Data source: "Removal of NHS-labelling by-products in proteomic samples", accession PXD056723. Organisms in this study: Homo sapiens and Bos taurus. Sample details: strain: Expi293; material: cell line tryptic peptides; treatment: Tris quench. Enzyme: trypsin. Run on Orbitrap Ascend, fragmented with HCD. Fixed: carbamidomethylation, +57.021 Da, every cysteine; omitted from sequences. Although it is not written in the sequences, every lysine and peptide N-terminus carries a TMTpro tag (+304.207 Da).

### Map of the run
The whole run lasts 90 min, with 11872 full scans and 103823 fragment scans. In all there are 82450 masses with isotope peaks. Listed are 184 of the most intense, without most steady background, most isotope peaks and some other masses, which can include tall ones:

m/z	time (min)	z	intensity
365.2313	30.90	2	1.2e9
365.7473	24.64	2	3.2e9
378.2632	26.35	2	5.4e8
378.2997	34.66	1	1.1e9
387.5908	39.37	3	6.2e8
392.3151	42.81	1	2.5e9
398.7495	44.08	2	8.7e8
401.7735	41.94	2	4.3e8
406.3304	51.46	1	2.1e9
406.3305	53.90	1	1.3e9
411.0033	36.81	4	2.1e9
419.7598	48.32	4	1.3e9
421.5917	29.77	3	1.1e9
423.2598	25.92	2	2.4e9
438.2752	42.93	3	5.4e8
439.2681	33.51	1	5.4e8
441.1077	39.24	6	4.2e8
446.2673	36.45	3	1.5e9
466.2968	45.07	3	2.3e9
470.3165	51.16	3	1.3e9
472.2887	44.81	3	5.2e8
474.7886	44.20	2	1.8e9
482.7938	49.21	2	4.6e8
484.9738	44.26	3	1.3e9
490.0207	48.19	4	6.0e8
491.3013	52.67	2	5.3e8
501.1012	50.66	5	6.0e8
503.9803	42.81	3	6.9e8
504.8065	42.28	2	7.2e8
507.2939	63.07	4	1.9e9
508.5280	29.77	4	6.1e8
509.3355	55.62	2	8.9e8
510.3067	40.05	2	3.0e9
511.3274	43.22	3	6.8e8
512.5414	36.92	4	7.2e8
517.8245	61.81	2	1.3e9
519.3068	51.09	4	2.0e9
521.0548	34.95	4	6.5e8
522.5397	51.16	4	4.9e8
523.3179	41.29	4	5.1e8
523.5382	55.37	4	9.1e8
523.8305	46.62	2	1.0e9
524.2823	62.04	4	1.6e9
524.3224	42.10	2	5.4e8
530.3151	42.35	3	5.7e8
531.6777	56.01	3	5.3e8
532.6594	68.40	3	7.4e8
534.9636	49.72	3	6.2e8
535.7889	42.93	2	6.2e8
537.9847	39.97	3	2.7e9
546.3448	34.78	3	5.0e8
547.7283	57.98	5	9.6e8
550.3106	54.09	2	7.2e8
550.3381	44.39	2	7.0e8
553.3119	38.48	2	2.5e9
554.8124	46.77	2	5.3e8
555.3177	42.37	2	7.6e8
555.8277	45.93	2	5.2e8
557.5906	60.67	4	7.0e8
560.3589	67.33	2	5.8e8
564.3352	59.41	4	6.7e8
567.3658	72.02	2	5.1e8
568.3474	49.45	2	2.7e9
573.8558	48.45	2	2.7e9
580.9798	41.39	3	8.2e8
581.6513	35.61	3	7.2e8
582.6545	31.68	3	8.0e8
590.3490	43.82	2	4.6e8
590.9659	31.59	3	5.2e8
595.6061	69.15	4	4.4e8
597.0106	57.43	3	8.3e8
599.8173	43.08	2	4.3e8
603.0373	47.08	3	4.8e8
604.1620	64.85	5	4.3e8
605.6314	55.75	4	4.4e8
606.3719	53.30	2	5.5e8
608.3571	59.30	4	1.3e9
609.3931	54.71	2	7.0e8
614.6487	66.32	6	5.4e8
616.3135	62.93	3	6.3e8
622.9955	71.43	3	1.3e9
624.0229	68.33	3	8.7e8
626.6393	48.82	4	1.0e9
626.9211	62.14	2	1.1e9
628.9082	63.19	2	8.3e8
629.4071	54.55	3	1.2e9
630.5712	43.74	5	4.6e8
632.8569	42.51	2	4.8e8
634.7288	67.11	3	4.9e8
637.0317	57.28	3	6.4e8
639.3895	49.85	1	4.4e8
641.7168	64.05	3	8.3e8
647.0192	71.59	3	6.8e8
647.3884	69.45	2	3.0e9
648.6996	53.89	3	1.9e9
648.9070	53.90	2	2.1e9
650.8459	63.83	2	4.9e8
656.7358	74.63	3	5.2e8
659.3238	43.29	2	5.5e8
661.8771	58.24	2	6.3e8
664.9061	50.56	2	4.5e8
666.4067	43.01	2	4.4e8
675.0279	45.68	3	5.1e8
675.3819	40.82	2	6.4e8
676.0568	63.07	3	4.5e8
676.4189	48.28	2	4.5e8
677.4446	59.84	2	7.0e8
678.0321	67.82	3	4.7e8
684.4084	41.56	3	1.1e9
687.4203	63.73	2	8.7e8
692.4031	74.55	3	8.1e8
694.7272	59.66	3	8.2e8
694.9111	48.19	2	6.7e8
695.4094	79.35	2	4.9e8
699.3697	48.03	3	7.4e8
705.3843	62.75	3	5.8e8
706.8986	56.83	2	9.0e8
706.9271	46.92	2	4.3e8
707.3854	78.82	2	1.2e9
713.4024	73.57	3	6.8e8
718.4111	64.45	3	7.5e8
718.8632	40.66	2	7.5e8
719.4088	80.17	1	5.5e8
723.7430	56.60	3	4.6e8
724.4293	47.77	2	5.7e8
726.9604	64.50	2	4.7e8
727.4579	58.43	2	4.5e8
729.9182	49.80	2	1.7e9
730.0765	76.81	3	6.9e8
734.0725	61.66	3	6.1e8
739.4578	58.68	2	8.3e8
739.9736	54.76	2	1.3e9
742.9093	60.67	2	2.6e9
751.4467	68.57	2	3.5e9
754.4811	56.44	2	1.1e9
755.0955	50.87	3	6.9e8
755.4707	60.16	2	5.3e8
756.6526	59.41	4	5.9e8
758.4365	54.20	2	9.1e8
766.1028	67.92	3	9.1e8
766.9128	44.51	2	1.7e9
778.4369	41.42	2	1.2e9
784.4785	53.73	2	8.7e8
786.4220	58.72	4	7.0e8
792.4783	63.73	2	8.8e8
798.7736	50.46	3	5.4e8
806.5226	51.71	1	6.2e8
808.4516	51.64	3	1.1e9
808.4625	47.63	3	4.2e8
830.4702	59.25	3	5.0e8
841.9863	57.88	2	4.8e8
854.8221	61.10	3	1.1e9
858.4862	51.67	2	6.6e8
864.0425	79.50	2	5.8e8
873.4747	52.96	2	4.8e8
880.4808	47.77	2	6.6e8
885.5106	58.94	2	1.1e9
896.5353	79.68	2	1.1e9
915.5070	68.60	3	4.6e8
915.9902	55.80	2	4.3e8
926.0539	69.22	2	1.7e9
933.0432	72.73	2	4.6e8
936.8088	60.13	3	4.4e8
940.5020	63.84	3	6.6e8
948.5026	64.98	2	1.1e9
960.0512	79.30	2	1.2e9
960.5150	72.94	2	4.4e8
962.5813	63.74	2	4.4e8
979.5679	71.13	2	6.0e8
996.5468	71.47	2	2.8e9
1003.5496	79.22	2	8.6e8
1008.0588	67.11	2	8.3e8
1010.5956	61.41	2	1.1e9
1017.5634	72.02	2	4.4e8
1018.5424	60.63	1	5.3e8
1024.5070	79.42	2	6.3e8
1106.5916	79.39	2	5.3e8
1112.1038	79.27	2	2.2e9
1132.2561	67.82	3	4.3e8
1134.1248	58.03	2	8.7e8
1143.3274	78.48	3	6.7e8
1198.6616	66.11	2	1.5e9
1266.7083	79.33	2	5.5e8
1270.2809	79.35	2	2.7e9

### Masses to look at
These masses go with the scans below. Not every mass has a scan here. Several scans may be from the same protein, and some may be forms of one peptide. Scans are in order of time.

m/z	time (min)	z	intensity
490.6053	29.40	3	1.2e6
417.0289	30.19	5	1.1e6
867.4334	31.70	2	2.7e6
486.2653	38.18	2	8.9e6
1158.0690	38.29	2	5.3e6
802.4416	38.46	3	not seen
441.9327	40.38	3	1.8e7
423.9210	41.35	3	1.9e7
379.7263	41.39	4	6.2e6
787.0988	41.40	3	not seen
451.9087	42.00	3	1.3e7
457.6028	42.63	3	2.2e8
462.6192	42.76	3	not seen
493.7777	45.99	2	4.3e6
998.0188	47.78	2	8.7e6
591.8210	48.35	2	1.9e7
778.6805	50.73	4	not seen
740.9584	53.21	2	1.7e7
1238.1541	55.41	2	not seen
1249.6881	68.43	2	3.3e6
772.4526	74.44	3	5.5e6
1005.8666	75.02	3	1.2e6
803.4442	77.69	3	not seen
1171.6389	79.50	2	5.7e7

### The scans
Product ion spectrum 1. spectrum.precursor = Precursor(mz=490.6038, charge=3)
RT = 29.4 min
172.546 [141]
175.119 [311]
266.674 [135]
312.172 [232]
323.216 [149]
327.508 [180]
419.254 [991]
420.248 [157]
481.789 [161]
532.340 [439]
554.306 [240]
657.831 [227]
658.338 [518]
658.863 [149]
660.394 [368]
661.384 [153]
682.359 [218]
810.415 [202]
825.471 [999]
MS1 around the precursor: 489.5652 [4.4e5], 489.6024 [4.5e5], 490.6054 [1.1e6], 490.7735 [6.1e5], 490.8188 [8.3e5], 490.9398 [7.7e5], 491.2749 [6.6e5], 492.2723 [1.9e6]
Peptide call: NLQQQELHR (prob. 0.99)
Assigned peaks: 175.12 (y1 +R); 312.17 (y2 +H); 554.31 (y4 +EL); 682.36 (y5 +Q); 810.42 (y6 +Q); 419.25 (b1 +N); 532.34 (b2 +L); 660.39 (b3 +Q)

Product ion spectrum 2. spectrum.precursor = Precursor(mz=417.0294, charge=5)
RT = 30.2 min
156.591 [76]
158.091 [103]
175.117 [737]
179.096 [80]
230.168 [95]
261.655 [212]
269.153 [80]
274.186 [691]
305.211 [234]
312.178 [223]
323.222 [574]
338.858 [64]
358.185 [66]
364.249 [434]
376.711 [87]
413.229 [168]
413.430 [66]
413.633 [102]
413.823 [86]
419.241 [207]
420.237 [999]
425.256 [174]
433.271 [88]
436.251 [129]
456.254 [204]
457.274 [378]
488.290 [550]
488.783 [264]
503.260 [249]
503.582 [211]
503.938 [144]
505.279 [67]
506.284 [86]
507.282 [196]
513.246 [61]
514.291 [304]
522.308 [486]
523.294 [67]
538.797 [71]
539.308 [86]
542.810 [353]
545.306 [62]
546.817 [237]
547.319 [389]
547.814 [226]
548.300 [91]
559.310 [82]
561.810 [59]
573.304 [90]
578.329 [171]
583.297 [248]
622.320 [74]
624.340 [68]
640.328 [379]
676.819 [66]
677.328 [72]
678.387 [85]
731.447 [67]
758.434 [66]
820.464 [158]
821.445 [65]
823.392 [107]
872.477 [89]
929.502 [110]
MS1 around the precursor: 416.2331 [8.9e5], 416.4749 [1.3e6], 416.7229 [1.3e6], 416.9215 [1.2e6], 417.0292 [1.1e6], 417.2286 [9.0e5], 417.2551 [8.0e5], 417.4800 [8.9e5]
Peptide call: none found

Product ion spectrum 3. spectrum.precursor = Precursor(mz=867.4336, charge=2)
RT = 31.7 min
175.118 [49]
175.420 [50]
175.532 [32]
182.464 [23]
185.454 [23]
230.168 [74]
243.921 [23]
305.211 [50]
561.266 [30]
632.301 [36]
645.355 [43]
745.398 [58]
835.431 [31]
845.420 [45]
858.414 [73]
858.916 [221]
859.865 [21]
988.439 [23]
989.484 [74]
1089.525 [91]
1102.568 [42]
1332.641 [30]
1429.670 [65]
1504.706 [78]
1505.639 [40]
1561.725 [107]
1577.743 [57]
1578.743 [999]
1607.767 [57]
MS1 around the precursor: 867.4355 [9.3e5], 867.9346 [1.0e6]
Peptide call: PNETNEIANANSR (prob. 0.85)
Assigned peaks: 175.12 (y1 +R); 561.27 (y5); 632.30 (y6 +A); 745.40 (y7 +I); 1089.53 (y10 +TNE); 645.36 (b3 +PNE); 989.48 (b6 +TNE); 1102.57 (b7 +I); 858.92 (p-NH3(2+)); 305.21 (intact tag)

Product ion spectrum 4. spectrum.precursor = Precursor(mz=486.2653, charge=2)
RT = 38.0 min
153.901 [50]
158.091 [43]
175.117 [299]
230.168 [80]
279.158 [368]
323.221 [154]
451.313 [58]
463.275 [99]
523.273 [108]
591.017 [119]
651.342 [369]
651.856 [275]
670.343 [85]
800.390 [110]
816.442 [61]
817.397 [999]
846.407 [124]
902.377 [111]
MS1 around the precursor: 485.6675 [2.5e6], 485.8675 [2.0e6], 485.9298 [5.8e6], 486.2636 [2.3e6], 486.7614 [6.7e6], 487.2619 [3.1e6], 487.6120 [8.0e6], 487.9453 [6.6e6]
Peptide call: no peptide assigned

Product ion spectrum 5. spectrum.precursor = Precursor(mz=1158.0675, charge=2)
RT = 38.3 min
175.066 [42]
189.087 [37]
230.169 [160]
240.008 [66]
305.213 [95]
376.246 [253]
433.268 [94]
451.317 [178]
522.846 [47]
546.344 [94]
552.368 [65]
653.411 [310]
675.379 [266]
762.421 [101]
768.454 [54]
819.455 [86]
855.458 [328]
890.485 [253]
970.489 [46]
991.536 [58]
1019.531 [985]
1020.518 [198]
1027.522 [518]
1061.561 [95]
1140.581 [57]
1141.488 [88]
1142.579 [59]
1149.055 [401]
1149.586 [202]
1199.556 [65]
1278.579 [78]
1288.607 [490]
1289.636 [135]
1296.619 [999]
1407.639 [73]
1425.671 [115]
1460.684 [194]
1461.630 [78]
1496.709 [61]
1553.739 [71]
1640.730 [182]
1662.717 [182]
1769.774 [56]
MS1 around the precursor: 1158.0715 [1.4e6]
Peptide call: AGLESGAEPGDGDSDTTK (prob. 0.99)
Assigned peaks: 451.32 (y1 +K); 552.37 (y2 +T); 653.41 (y3 +T); 768.45 (y4 +D); 855.46 (y5 +S); 970.49 (y6 +D); 1027.52 (y7 +G); 1199.56 (y9 +GD); 1296.62 (y10 +P); 1425.67 (y11 +E); 1496.71 (y12 +A); 1553.74 (y13 +G); 1640.73 (y14 +S); 1769.77 (y15 +E); 376.25 (b1 +A); 433.27 (b2 +G); 546.34 (b3 +L); 762.42 (b5 +ES); 819.46 (b6 +G); 890.49 (b7 +A); 1019.53 (b8 +E); 1288.61 (b11 +PGD); 1460.68 (b13 +GD); 1662.72 (b15 +SD); 1407.64 (y11-H2O); 991.54 (a8); 1149.06 (p-H2O(2+)); 1149.59 (p-NH3(2+)); 305.21 (intact tag)

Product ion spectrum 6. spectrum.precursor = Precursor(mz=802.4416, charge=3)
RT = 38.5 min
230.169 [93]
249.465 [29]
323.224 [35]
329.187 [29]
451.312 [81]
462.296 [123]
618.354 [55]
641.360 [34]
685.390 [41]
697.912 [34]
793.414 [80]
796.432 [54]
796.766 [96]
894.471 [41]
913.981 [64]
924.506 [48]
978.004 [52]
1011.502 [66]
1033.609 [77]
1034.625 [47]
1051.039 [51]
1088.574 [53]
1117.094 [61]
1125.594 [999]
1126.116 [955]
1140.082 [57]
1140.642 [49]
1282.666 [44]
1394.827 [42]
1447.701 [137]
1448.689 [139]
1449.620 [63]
Peptide call: GQGAPAREPIISSEEQK (prob. 0.90)
Assigned peaks: 451.31 (y1 +K); 924.51 (y5); 618.35 (b4); 641.36 (b10(2+)); 1394.83 (b11 +I); 697.91 (b11(2+)); 913.98 (b15(2+)); 978.00 (b16(2+) +Q); 462.30 (a2); 796.43 (p-H2O(3+)); 796.77 (p-NH3(3+))

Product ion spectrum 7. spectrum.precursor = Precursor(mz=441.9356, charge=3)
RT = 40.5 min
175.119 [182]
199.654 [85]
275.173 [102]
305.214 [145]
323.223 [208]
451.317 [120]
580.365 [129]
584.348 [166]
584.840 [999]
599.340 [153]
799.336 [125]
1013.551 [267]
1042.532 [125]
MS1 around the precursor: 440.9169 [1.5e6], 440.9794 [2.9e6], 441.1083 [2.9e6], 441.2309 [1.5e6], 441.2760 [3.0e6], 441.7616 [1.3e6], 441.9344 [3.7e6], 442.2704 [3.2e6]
Peptide call: unknown

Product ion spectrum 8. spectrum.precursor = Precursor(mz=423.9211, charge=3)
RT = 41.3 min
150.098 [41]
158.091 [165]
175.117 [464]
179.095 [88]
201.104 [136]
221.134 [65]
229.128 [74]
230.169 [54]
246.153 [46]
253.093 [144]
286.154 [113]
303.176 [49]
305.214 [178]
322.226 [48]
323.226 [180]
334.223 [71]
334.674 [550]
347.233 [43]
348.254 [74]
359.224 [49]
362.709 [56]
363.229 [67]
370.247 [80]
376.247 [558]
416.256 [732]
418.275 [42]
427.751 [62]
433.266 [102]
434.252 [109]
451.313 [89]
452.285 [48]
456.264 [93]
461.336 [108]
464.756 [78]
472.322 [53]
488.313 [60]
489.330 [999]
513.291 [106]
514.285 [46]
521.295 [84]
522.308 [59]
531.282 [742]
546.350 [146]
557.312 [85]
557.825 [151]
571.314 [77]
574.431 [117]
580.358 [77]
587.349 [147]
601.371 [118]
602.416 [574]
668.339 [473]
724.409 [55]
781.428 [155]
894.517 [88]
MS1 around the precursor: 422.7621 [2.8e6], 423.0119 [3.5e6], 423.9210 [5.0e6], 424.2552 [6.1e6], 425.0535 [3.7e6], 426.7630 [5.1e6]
Peptide call: ALIHDGLAR (prob. 0.99)
Assigned peaks: 175.12 (y1 +R); 246.15 (y2 +A); 416.26 (y4 +GL); 531.28 (y5 +D); 668.34 (y6 +H); 334.67 (y6(2+)); 781.43 (y7 +I); 894.52 (y8 +L); 376.25 (b1 +A); 489.33 (b2 +L); 602.42 (b3 +I); 427.75 (b5(2+) +HD); 456.26 (b6(2+) +G); 158.09 (y1-NH3); 229.13 (y2-NH3); 348.25 (a1); 461.34 (a2); 305.21 (intact tag)

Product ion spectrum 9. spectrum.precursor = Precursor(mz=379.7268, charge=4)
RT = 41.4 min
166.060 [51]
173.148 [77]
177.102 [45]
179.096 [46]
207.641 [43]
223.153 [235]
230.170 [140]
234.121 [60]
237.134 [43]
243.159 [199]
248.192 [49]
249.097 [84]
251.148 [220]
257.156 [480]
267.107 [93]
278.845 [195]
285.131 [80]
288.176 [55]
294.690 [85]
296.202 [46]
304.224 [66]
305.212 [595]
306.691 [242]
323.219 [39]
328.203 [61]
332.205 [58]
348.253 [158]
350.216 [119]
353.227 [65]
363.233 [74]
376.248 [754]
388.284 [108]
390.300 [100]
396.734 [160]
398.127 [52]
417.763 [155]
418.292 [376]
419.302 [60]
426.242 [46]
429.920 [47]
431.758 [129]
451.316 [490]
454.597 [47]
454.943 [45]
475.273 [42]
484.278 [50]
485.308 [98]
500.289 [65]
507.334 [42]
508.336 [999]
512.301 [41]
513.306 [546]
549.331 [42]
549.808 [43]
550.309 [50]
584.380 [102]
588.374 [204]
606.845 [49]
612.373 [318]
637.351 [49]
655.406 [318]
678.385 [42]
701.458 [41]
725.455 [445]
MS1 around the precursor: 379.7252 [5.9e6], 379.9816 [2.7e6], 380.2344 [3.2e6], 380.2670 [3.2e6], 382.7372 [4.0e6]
Peptide call: LMEHIHK (prob. 0.99)
Assigned peaks: 451.32 (y1 +K); 588.37 (y2 +H); 294.69 (y2(2+)); 701.46 (y3 +I); 484.28 (y5(2+) +EH); 549.81 (y6(2+) +M); 418.29 (b1 +L); 549.33 (b2 +M); 678.39 (b3 +E); 475.27 (y5-H2O(2+)); 390.30 (a1); 305.21 (intact tag); 550.31 (y6(2+) M+1)

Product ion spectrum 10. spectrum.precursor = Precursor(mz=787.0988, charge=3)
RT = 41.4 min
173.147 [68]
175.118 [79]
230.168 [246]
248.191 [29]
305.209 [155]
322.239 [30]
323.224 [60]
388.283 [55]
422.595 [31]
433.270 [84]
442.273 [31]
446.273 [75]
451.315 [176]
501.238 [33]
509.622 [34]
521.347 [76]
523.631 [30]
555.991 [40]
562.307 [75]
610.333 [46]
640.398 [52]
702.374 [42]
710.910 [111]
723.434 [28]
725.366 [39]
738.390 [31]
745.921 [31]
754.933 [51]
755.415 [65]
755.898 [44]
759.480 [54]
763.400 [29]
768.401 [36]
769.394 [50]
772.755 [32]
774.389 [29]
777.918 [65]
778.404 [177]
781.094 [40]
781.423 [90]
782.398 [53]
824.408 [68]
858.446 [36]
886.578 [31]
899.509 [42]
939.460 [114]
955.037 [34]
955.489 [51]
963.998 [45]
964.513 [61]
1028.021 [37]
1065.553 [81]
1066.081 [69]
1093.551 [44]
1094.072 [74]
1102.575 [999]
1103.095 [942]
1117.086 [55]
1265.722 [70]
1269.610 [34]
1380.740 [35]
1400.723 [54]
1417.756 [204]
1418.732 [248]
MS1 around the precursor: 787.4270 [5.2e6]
Peptide call: QEYVDYSESAKK (prob. 0.90)
Assigned peaks: 451.32 (y1 +K); 521.35 (y4(2+) +SAK); 710.91 (y7(2+) +YSE); 899.51 (y10(2+) +YVD); 964.00 (y11(2+) +E); 433.27 (b1 +Q); 562.31 (b2 +E); 725.37 (b3 +Y); 939.46 (b5 +VD); 955.49 (y11-NH3(2+)); 781.09 (p-H2O(3+)); 781.42 (p-NH3(3+)); 305.21 (intact tag)

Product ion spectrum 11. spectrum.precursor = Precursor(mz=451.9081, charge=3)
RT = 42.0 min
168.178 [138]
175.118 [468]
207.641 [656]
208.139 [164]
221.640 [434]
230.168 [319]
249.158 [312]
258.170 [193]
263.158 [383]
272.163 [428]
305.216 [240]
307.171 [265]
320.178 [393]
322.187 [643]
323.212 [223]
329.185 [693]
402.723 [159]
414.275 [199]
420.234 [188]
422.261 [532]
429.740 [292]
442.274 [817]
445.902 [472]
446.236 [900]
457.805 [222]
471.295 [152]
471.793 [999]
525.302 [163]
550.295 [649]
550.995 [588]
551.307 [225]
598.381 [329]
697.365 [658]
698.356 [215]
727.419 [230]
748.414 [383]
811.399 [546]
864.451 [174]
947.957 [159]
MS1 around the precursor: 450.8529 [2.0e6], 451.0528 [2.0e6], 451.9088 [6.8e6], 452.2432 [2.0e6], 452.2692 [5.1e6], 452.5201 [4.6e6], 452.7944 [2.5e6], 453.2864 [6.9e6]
Peptide call: HTNFVEFR (prob. 0.99)
Assigned peaks: 175.12 (y1 +R); 322.19 (y2 +F); 550.30 (y4 +VE); 697.37 (y5 +F); 811.40 (y6 +N); 442.27 (b1 +H); 221.64 (b1(2+)); 272.16 (b2(2+) +T); 329.19 (b3(2+) +N); 402.72 (b4(2+) +F); 525.30 (b2-H2O); 263.16 (b2-H2O(2+)); 320.18 (b3-H2O(2+)); 414.28 (a1); 445.90 (p-H2O(3+)); 446.24 (p-NH3(3+)); 305.22 (intact tag)

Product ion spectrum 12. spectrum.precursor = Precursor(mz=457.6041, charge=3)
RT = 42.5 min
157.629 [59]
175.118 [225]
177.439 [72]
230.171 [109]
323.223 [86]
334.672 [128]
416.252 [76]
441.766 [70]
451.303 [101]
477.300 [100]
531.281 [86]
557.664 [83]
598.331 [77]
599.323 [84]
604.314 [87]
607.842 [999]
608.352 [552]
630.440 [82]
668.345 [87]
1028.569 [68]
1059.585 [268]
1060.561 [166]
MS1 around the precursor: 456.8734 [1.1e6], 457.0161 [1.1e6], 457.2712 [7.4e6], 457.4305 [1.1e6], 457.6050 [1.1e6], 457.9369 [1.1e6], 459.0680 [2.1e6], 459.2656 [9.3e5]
Against scan 8, this peptide measures about 101.05 Da heavier. Shared peaks include scan 8's y1, y4, y5, y6 and y6(2+). Shifted by that mass: that scan's b1 to 477.30 (b2 here).
Peptide call: TALIHDGLAR (prob. 0.90)
Assigned peaks: 175.12 (y1 +R); 416.25 (y4 +GLA); 531.28 (y5 +D); 668.35 (y6 +H); 334.67 (y6(2+)); 477.30 (b2 +TA)

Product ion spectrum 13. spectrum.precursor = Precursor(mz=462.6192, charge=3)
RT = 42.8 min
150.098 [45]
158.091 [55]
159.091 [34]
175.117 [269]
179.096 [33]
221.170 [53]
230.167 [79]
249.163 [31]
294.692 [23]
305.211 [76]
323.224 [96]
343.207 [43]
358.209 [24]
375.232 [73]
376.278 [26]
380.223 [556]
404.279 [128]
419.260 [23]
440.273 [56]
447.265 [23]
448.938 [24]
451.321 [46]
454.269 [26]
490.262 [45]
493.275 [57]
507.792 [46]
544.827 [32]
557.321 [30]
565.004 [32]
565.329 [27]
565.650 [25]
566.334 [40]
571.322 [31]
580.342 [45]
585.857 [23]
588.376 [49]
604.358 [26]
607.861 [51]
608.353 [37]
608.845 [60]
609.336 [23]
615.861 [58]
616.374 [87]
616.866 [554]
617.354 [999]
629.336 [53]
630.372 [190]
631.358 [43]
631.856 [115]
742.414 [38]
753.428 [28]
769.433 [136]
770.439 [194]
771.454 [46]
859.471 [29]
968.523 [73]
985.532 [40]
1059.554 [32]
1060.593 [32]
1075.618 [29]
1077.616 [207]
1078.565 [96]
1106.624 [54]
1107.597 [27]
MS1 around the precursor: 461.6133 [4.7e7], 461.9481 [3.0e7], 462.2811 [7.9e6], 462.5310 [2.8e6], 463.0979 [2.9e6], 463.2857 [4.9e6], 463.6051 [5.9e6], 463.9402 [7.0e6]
Peptide call: unassigned

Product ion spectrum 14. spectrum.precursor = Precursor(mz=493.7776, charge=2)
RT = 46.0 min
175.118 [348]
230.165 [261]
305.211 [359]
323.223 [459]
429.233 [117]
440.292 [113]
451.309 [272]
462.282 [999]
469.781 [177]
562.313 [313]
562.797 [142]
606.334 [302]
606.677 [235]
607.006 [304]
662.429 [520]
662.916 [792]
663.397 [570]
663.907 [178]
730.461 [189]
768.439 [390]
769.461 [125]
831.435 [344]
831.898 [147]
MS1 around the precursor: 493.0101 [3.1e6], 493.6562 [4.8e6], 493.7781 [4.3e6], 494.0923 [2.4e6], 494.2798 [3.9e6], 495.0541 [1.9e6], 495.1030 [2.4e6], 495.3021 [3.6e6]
Peptide call: not identified

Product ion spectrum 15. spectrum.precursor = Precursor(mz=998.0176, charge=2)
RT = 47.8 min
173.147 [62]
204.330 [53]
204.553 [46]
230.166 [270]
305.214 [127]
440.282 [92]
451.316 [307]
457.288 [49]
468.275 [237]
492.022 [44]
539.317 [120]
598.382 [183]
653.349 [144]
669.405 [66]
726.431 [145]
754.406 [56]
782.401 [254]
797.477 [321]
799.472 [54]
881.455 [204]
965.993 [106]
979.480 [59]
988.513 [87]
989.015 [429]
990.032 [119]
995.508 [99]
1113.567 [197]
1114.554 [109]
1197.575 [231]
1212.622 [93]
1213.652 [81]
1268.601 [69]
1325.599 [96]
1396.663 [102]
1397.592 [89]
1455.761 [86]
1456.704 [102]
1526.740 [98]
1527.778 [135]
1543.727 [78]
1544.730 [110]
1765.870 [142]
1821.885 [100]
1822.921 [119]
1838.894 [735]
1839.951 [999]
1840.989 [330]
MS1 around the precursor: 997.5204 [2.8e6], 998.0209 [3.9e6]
Peptide call: YANEVNSDAGAFK as its M+1 isotope (prob. 0.90)
Assigned peaks: 451.32 (y1 +K); 598.38 (y2 +F); 726.43 (y4 +GA); 797.48 (y5 +A); 1113.57 (y8 +NSD); 1455.76 (y11 +NEV); 1526.74 (y12 +A); 468.28 (b1 +Y); 539.32 (b2 +A); 653.35 (b3 +N); 782.40 (b4 +E); 881.46 (b5 +V); 995.51 (b6 +N); 1197.58 (b8 +SD); 1268.60 (b9 +A); 1325.60 (b10 +G); 1396.66 (b11 +A); 1543.73 (b12 +F); 440.28 (a1); 754.41 (a4); 988.51 (p-H2O(2+)); 989.02 (p-NH3(2+)); 305.21 (intact tag); 1544.73 (b12 M+1)

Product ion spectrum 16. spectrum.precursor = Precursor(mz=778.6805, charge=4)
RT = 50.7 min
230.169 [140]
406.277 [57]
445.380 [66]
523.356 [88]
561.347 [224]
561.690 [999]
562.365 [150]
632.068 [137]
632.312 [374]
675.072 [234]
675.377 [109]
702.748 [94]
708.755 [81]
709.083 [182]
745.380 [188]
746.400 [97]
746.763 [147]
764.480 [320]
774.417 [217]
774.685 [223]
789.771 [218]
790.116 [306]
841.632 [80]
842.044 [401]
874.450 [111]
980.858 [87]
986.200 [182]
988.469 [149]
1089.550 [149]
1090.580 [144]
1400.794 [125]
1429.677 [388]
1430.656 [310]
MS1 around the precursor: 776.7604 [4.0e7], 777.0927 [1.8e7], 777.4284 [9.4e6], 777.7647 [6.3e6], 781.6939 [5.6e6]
Peptide call: KKVWLDPNETNEIANANSR (prob. 0.90)
Assigned peaks: 632.31 (y6); 874.45 (y8 +EI); 988.47 (y9 +N); 1089.55 (y10 +T); 1429.68 (y13 +PNE); 523.36 (b5(3+)); 842.04 (b6(2+) +D); 561.69 (b6(3+)); 632.07 (b8(3+) +PN); 675.07 (b9(3+) +E); 708.76 (b10(3+) +T); 746.76 (b11(3+) +N)

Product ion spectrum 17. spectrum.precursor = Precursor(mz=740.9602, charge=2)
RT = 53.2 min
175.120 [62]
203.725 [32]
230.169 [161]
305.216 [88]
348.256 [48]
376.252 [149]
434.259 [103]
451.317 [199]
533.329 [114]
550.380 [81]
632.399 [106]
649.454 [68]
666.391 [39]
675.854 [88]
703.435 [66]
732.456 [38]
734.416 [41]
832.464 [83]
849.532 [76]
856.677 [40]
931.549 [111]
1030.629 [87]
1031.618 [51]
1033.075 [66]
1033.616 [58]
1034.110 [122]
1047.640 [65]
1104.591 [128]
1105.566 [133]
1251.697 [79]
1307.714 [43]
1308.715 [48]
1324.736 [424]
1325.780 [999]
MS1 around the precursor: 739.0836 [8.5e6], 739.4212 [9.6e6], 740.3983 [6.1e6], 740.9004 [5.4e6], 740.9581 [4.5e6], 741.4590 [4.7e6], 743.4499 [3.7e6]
Peptide call: EVVAEVVK (prob. 0.99)
Assigned peaks: 451.32 (y1 +K); 550.38 (y2 +V); 649.45 (y3 +V); 849.53 (y5 +AE); 434.26 (b1 +E); 533.33 (b2 +V); 632.40 (b3 +V); 703.44 (b4 +A); 832.46 (b5 +E); 931.55 (b6 +V); 1030.63 (b7 +V); 732.46 (p-NH3(2+)); 305.22 (intact tag)

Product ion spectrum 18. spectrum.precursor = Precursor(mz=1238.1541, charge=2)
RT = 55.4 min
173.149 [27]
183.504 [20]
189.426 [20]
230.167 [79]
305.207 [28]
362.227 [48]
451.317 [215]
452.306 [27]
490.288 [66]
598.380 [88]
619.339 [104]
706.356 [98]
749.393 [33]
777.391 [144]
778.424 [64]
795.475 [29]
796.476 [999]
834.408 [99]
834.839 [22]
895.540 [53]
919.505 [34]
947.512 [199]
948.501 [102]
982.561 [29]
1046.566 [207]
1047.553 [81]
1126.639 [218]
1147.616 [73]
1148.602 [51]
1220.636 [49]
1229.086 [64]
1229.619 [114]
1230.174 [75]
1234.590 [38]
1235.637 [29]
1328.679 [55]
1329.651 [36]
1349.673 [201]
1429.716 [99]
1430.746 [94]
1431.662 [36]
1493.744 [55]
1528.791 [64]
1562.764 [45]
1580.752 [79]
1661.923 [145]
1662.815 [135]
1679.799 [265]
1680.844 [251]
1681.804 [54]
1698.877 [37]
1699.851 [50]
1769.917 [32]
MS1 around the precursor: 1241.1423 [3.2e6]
Peptide call: GQESAGIVTSDGSSVPTFK (prob. 0.99)
Assigned peaks: 451.32 (y1 +K); 598.38 (y2 +F); 796.48 (y4 +PT); 895.54 (y5 +V); 982.56 (y6 +S); 1126.64 (y8 +GS); 1328.68 (y10 +SD); 1429.72 (y11 +T); 1528.79 (y12 +V); 1698.88 (y14 +GI); 1769.92 (y15 +A); 362.23 (b1 +G); 490.29 (b2 +Q); 619.34 (b3 +E); 706.36 (b4 +S); 777.39 (b5 +A); 834.41 (b6 +G); 947.51 (b7 +I); 1046.57 (b8 +V); 1147.62 (b9 +T); 1349.67 (b11 +SD); 1493.74 (b13 +GS); 1580.75 (b14 +S); 1679.80 (b15 +V); 1562.76 (b14-H2O); 1662.82 (b15-NH3); 919.51 (a7); 1229.62 (p-NH3(2+))

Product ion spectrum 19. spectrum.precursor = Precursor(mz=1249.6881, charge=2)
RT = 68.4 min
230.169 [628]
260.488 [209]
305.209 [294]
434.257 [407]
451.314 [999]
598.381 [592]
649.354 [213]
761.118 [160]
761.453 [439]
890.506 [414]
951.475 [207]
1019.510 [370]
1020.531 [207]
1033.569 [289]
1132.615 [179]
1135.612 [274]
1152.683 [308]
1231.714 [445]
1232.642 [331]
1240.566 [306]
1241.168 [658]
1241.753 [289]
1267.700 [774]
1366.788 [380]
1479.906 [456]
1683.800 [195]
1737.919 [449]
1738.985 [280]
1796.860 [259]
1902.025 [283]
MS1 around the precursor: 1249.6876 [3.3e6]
Peptide call: ESQAKDVIEEYFK (prob. 0.99)
Assigned peaks: 451.31 (y1 +K); 598.38 (y2 +F); 761.45 (y3 +Y); 890.51 (y4 +E); 1132.62 (y6 +IE); 1231.71 (y7 +V); 434.26 (b1 +E); 649.35 (b3 +SQ); 1152.68 (b5 +AK); 1267.70 (b6 +D); 1366.79 (b7 +V); 1737.92 (b10 +IEE); 1241.17 (p-NH3(2+))

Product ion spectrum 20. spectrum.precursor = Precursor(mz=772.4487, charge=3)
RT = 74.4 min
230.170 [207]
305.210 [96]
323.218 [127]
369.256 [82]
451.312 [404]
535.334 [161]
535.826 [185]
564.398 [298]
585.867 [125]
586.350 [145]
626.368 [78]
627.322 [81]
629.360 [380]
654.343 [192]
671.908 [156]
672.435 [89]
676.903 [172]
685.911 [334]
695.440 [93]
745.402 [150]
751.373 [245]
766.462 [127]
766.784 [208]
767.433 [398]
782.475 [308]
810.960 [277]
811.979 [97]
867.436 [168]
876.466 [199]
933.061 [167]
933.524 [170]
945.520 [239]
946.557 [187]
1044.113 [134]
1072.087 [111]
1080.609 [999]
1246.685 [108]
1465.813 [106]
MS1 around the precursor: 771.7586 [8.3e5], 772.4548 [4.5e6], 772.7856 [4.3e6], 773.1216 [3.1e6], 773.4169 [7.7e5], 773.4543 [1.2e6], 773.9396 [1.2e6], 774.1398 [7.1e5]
Peptide call: KNFATSLYSMIK (prob. 0.99)
Assigned peaks: 451.31 (y1 +K); 564.40 (y2 +I); 695.44 (y3 +M); 782.48 (y4 +S); 945.52 (y5 +Y); 1246.69 (y8 +TSL); 369.26 (b1(2+) +K); 535.33 (b4(2+) +NFA); 585.87 (b5(2+) +T); 629.36 (b6(2+) +S); 685.91 (b7(2+) +L); 767.43 (b8(2+) +Y); 810.96 (b9(2+) +S); 876.47 (b10(2+) +M); 676.90 (b7-H2O(2+)); 766.46 (p-H2O(3+)); 766.78 (p-NH3(3+)); 305.21 (intact tag)

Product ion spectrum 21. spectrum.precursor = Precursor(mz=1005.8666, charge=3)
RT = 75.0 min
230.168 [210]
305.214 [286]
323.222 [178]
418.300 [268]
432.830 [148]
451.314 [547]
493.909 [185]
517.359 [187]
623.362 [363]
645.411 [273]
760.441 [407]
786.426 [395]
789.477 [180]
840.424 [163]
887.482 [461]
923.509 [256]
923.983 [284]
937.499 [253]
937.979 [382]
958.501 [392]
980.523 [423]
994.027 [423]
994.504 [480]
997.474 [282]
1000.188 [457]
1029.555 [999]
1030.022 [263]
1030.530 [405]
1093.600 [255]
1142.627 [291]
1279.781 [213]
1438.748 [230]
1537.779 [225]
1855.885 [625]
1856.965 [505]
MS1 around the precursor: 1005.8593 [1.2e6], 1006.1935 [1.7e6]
Peptide call: LVQDYGLESEVAQHLAATYGDK (prob. 0.99)
Assigned peaks: 451.31 (y1 +K); 623.36 (y3 +GD); 786.43 (y4 +Y); 887.48 (y5 +T); 958.50 (y6 +A); 1029.56 (y7 +A); 1142.63 (y8 +L); 418.30 (b1 +L); 517.36 (b2 +V); 645.41 (b3 +Q); 760.44 (b4 +D); 923.51 (b5 +Y); 980.52 (b6 +G); 1093.60 (b7 +L); 1438.75 (b10 +ESE); 1537.78 (b11 +V); 937.50 (b14(2+) +AQH); 994.03 (b15(2+) +L); 1856.97 (b14-NH3); 1000.19 (p-NH3(3+)); 305.21 (intact tag)

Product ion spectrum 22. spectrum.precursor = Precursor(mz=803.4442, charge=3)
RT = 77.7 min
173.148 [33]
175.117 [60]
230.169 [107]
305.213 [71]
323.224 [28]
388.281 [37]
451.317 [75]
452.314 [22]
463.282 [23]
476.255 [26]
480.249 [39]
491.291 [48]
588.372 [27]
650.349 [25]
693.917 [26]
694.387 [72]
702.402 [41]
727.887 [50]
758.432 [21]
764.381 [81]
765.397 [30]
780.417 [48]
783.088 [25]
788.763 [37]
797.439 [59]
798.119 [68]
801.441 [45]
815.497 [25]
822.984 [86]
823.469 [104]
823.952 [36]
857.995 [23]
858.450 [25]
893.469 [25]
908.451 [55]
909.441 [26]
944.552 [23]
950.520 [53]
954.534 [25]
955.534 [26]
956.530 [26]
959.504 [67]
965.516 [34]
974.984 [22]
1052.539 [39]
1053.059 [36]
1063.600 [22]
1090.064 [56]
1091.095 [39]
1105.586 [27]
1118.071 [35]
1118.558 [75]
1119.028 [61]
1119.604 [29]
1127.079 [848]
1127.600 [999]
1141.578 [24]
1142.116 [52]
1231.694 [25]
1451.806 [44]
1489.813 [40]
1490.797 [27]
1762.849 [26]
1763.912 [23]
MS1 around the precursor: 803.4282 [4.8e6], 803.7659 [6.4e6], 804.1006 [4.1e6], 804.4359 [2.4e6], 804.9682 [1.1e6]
Peptide call: WGTDEEKFITIFGTR (prob. 0.90)
Assigned peaks: 175.12 (y1 +R); 480.25 (y4 +FGT); 694.39 (y6 +TI); 954.53 (y8 +FI); 693.92 (y9(2+) +K); 758.43 (y10(2+) +E); 959.50 (y14(2+)); 491.29 (b1 +W); 764.38 (b4 +GTD); 727.89 (b7(2+) +EEK); 797.44 (p-H2O(3+)); 305.21 (intact tag); 955.53 (y8 M+1); 956.53 (y8 M+2)

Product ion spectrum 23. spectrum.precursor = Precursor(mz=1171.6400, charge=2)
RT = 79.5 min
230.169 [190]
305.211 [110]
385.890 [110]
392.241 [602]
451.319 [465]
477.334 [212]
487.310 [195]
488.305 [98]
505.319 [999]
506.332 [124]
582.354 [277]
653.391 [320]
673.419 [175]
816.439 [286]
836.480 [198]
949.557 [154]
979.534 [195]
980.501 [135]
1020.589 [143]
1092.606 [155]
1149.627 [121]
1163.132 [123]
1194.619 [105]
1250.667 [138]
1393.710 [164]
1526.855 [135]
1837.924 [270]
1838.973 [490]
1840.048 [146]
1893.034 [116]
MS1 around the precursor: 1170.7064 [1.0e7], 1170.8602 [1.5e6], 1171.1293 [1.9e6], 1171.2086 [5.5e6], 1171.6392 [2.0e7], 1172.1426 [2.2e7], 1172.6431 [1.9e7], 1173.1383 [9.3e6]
Peptide call: SIPAYLAETLYYAMK (prob. 0.99)
Assigned peaks: 451.32 (y1 +K); 582.35 (y2 +M); 653.39 (y3 +A); 816.44 (y4 +Y); 979.53 (y5 +Y); 1092.61 (y6 +L); 1393.71 (y9 +AET); 1837.92 (y13); 392.24 (b1 +S); 505.32 (b2 +I); 673.42 (b4 +PA); 836.48 (b5 +Y); 949.56 (b6 +L); 1020.59 (b7 +A); 1149.63 (b8 +E); 1250.67 (b9 +T); 1526.86 (b11 +LY); 487.31 (b2-H2O); 477.33 (a2); 1163.13 (p-NH3(2+)); 305.21 (intact tag)

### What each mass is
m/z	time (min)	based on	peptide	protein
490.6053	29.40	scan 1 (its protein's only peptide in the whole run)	NLQQQELHR	SMG6 (rests on one peptide)
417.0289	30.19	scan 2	not assigned	-
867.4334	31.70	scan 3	PNETNEIANANSR	RPL19
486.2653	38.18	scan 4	not assigned	-
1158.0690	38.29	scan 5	AGLESGAEPGDGDSDTTK	DKC1
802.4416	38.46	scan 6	GQGAPAREPIISSEEQK	CFAP298
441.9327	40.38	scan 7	not assigned	-
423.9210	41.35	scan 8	ALIHDGLAR	RPS12
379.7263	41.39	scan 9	LMEHIHK	RPL19
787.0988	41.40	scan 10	QEYVDYSESAKK	DKC1
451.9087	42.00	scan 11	HTNFVEFR	AP2S1
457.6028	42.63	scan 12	TALIHDGLAR	RPS12
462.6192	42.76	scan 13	not assigned	-
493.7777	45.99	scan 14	not assigned	-
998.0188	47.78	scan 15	YANEVNSDAGAFK as its M+1 isotope	SRP68
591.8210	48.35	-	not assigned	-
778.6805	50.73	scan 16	KKVWLDPNETNEIANANSR	RPL19
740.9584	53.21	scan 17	EVVAEVVK	DKC1
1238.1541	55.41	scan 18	GQESAGIVTSDGSSVPTFK	PPAT
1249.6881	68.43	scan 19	ESQAKDVIEEYFK	RPS12
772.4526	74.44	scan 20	KNFATSLYSMIK	ANXA5
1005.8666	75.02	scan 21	LVQDYGLESEVAQHLAATYGDK	GPD2
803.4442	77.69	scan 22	WGTDEEKFITIFGTR	ANXA5
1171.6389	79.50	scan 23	SIPAYLAETLYYAMK	ANXA5

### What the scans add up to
- Scans 3, 9 and 16: 3 peptides of Large ribosomal subunit protein eL19 (RPL19, P84098). These scans cover residues 20-38 and 138-144 of its 196 residues.
- Scans 5, 10 and 17: 3 peptides of H/ACA ribonucleoprotein complex subunit DKC1 (DKC1, O60832). These scans cover residues 414-433 and 481-498 of its 514 residues.
- Scans 8, 12 and 19: 3 peptides of Small ribosomal subunit protein eS12 (RPS12, P25398). These scans cover residues 24-33 and 117-129 of its 132 residues.
- Scans 20, 22 and 23: 3 peptides of Annexin A5 (ANXA5, P08758). These scans cover residues 187-201, 246-260 and 290-301 of its 320 residues.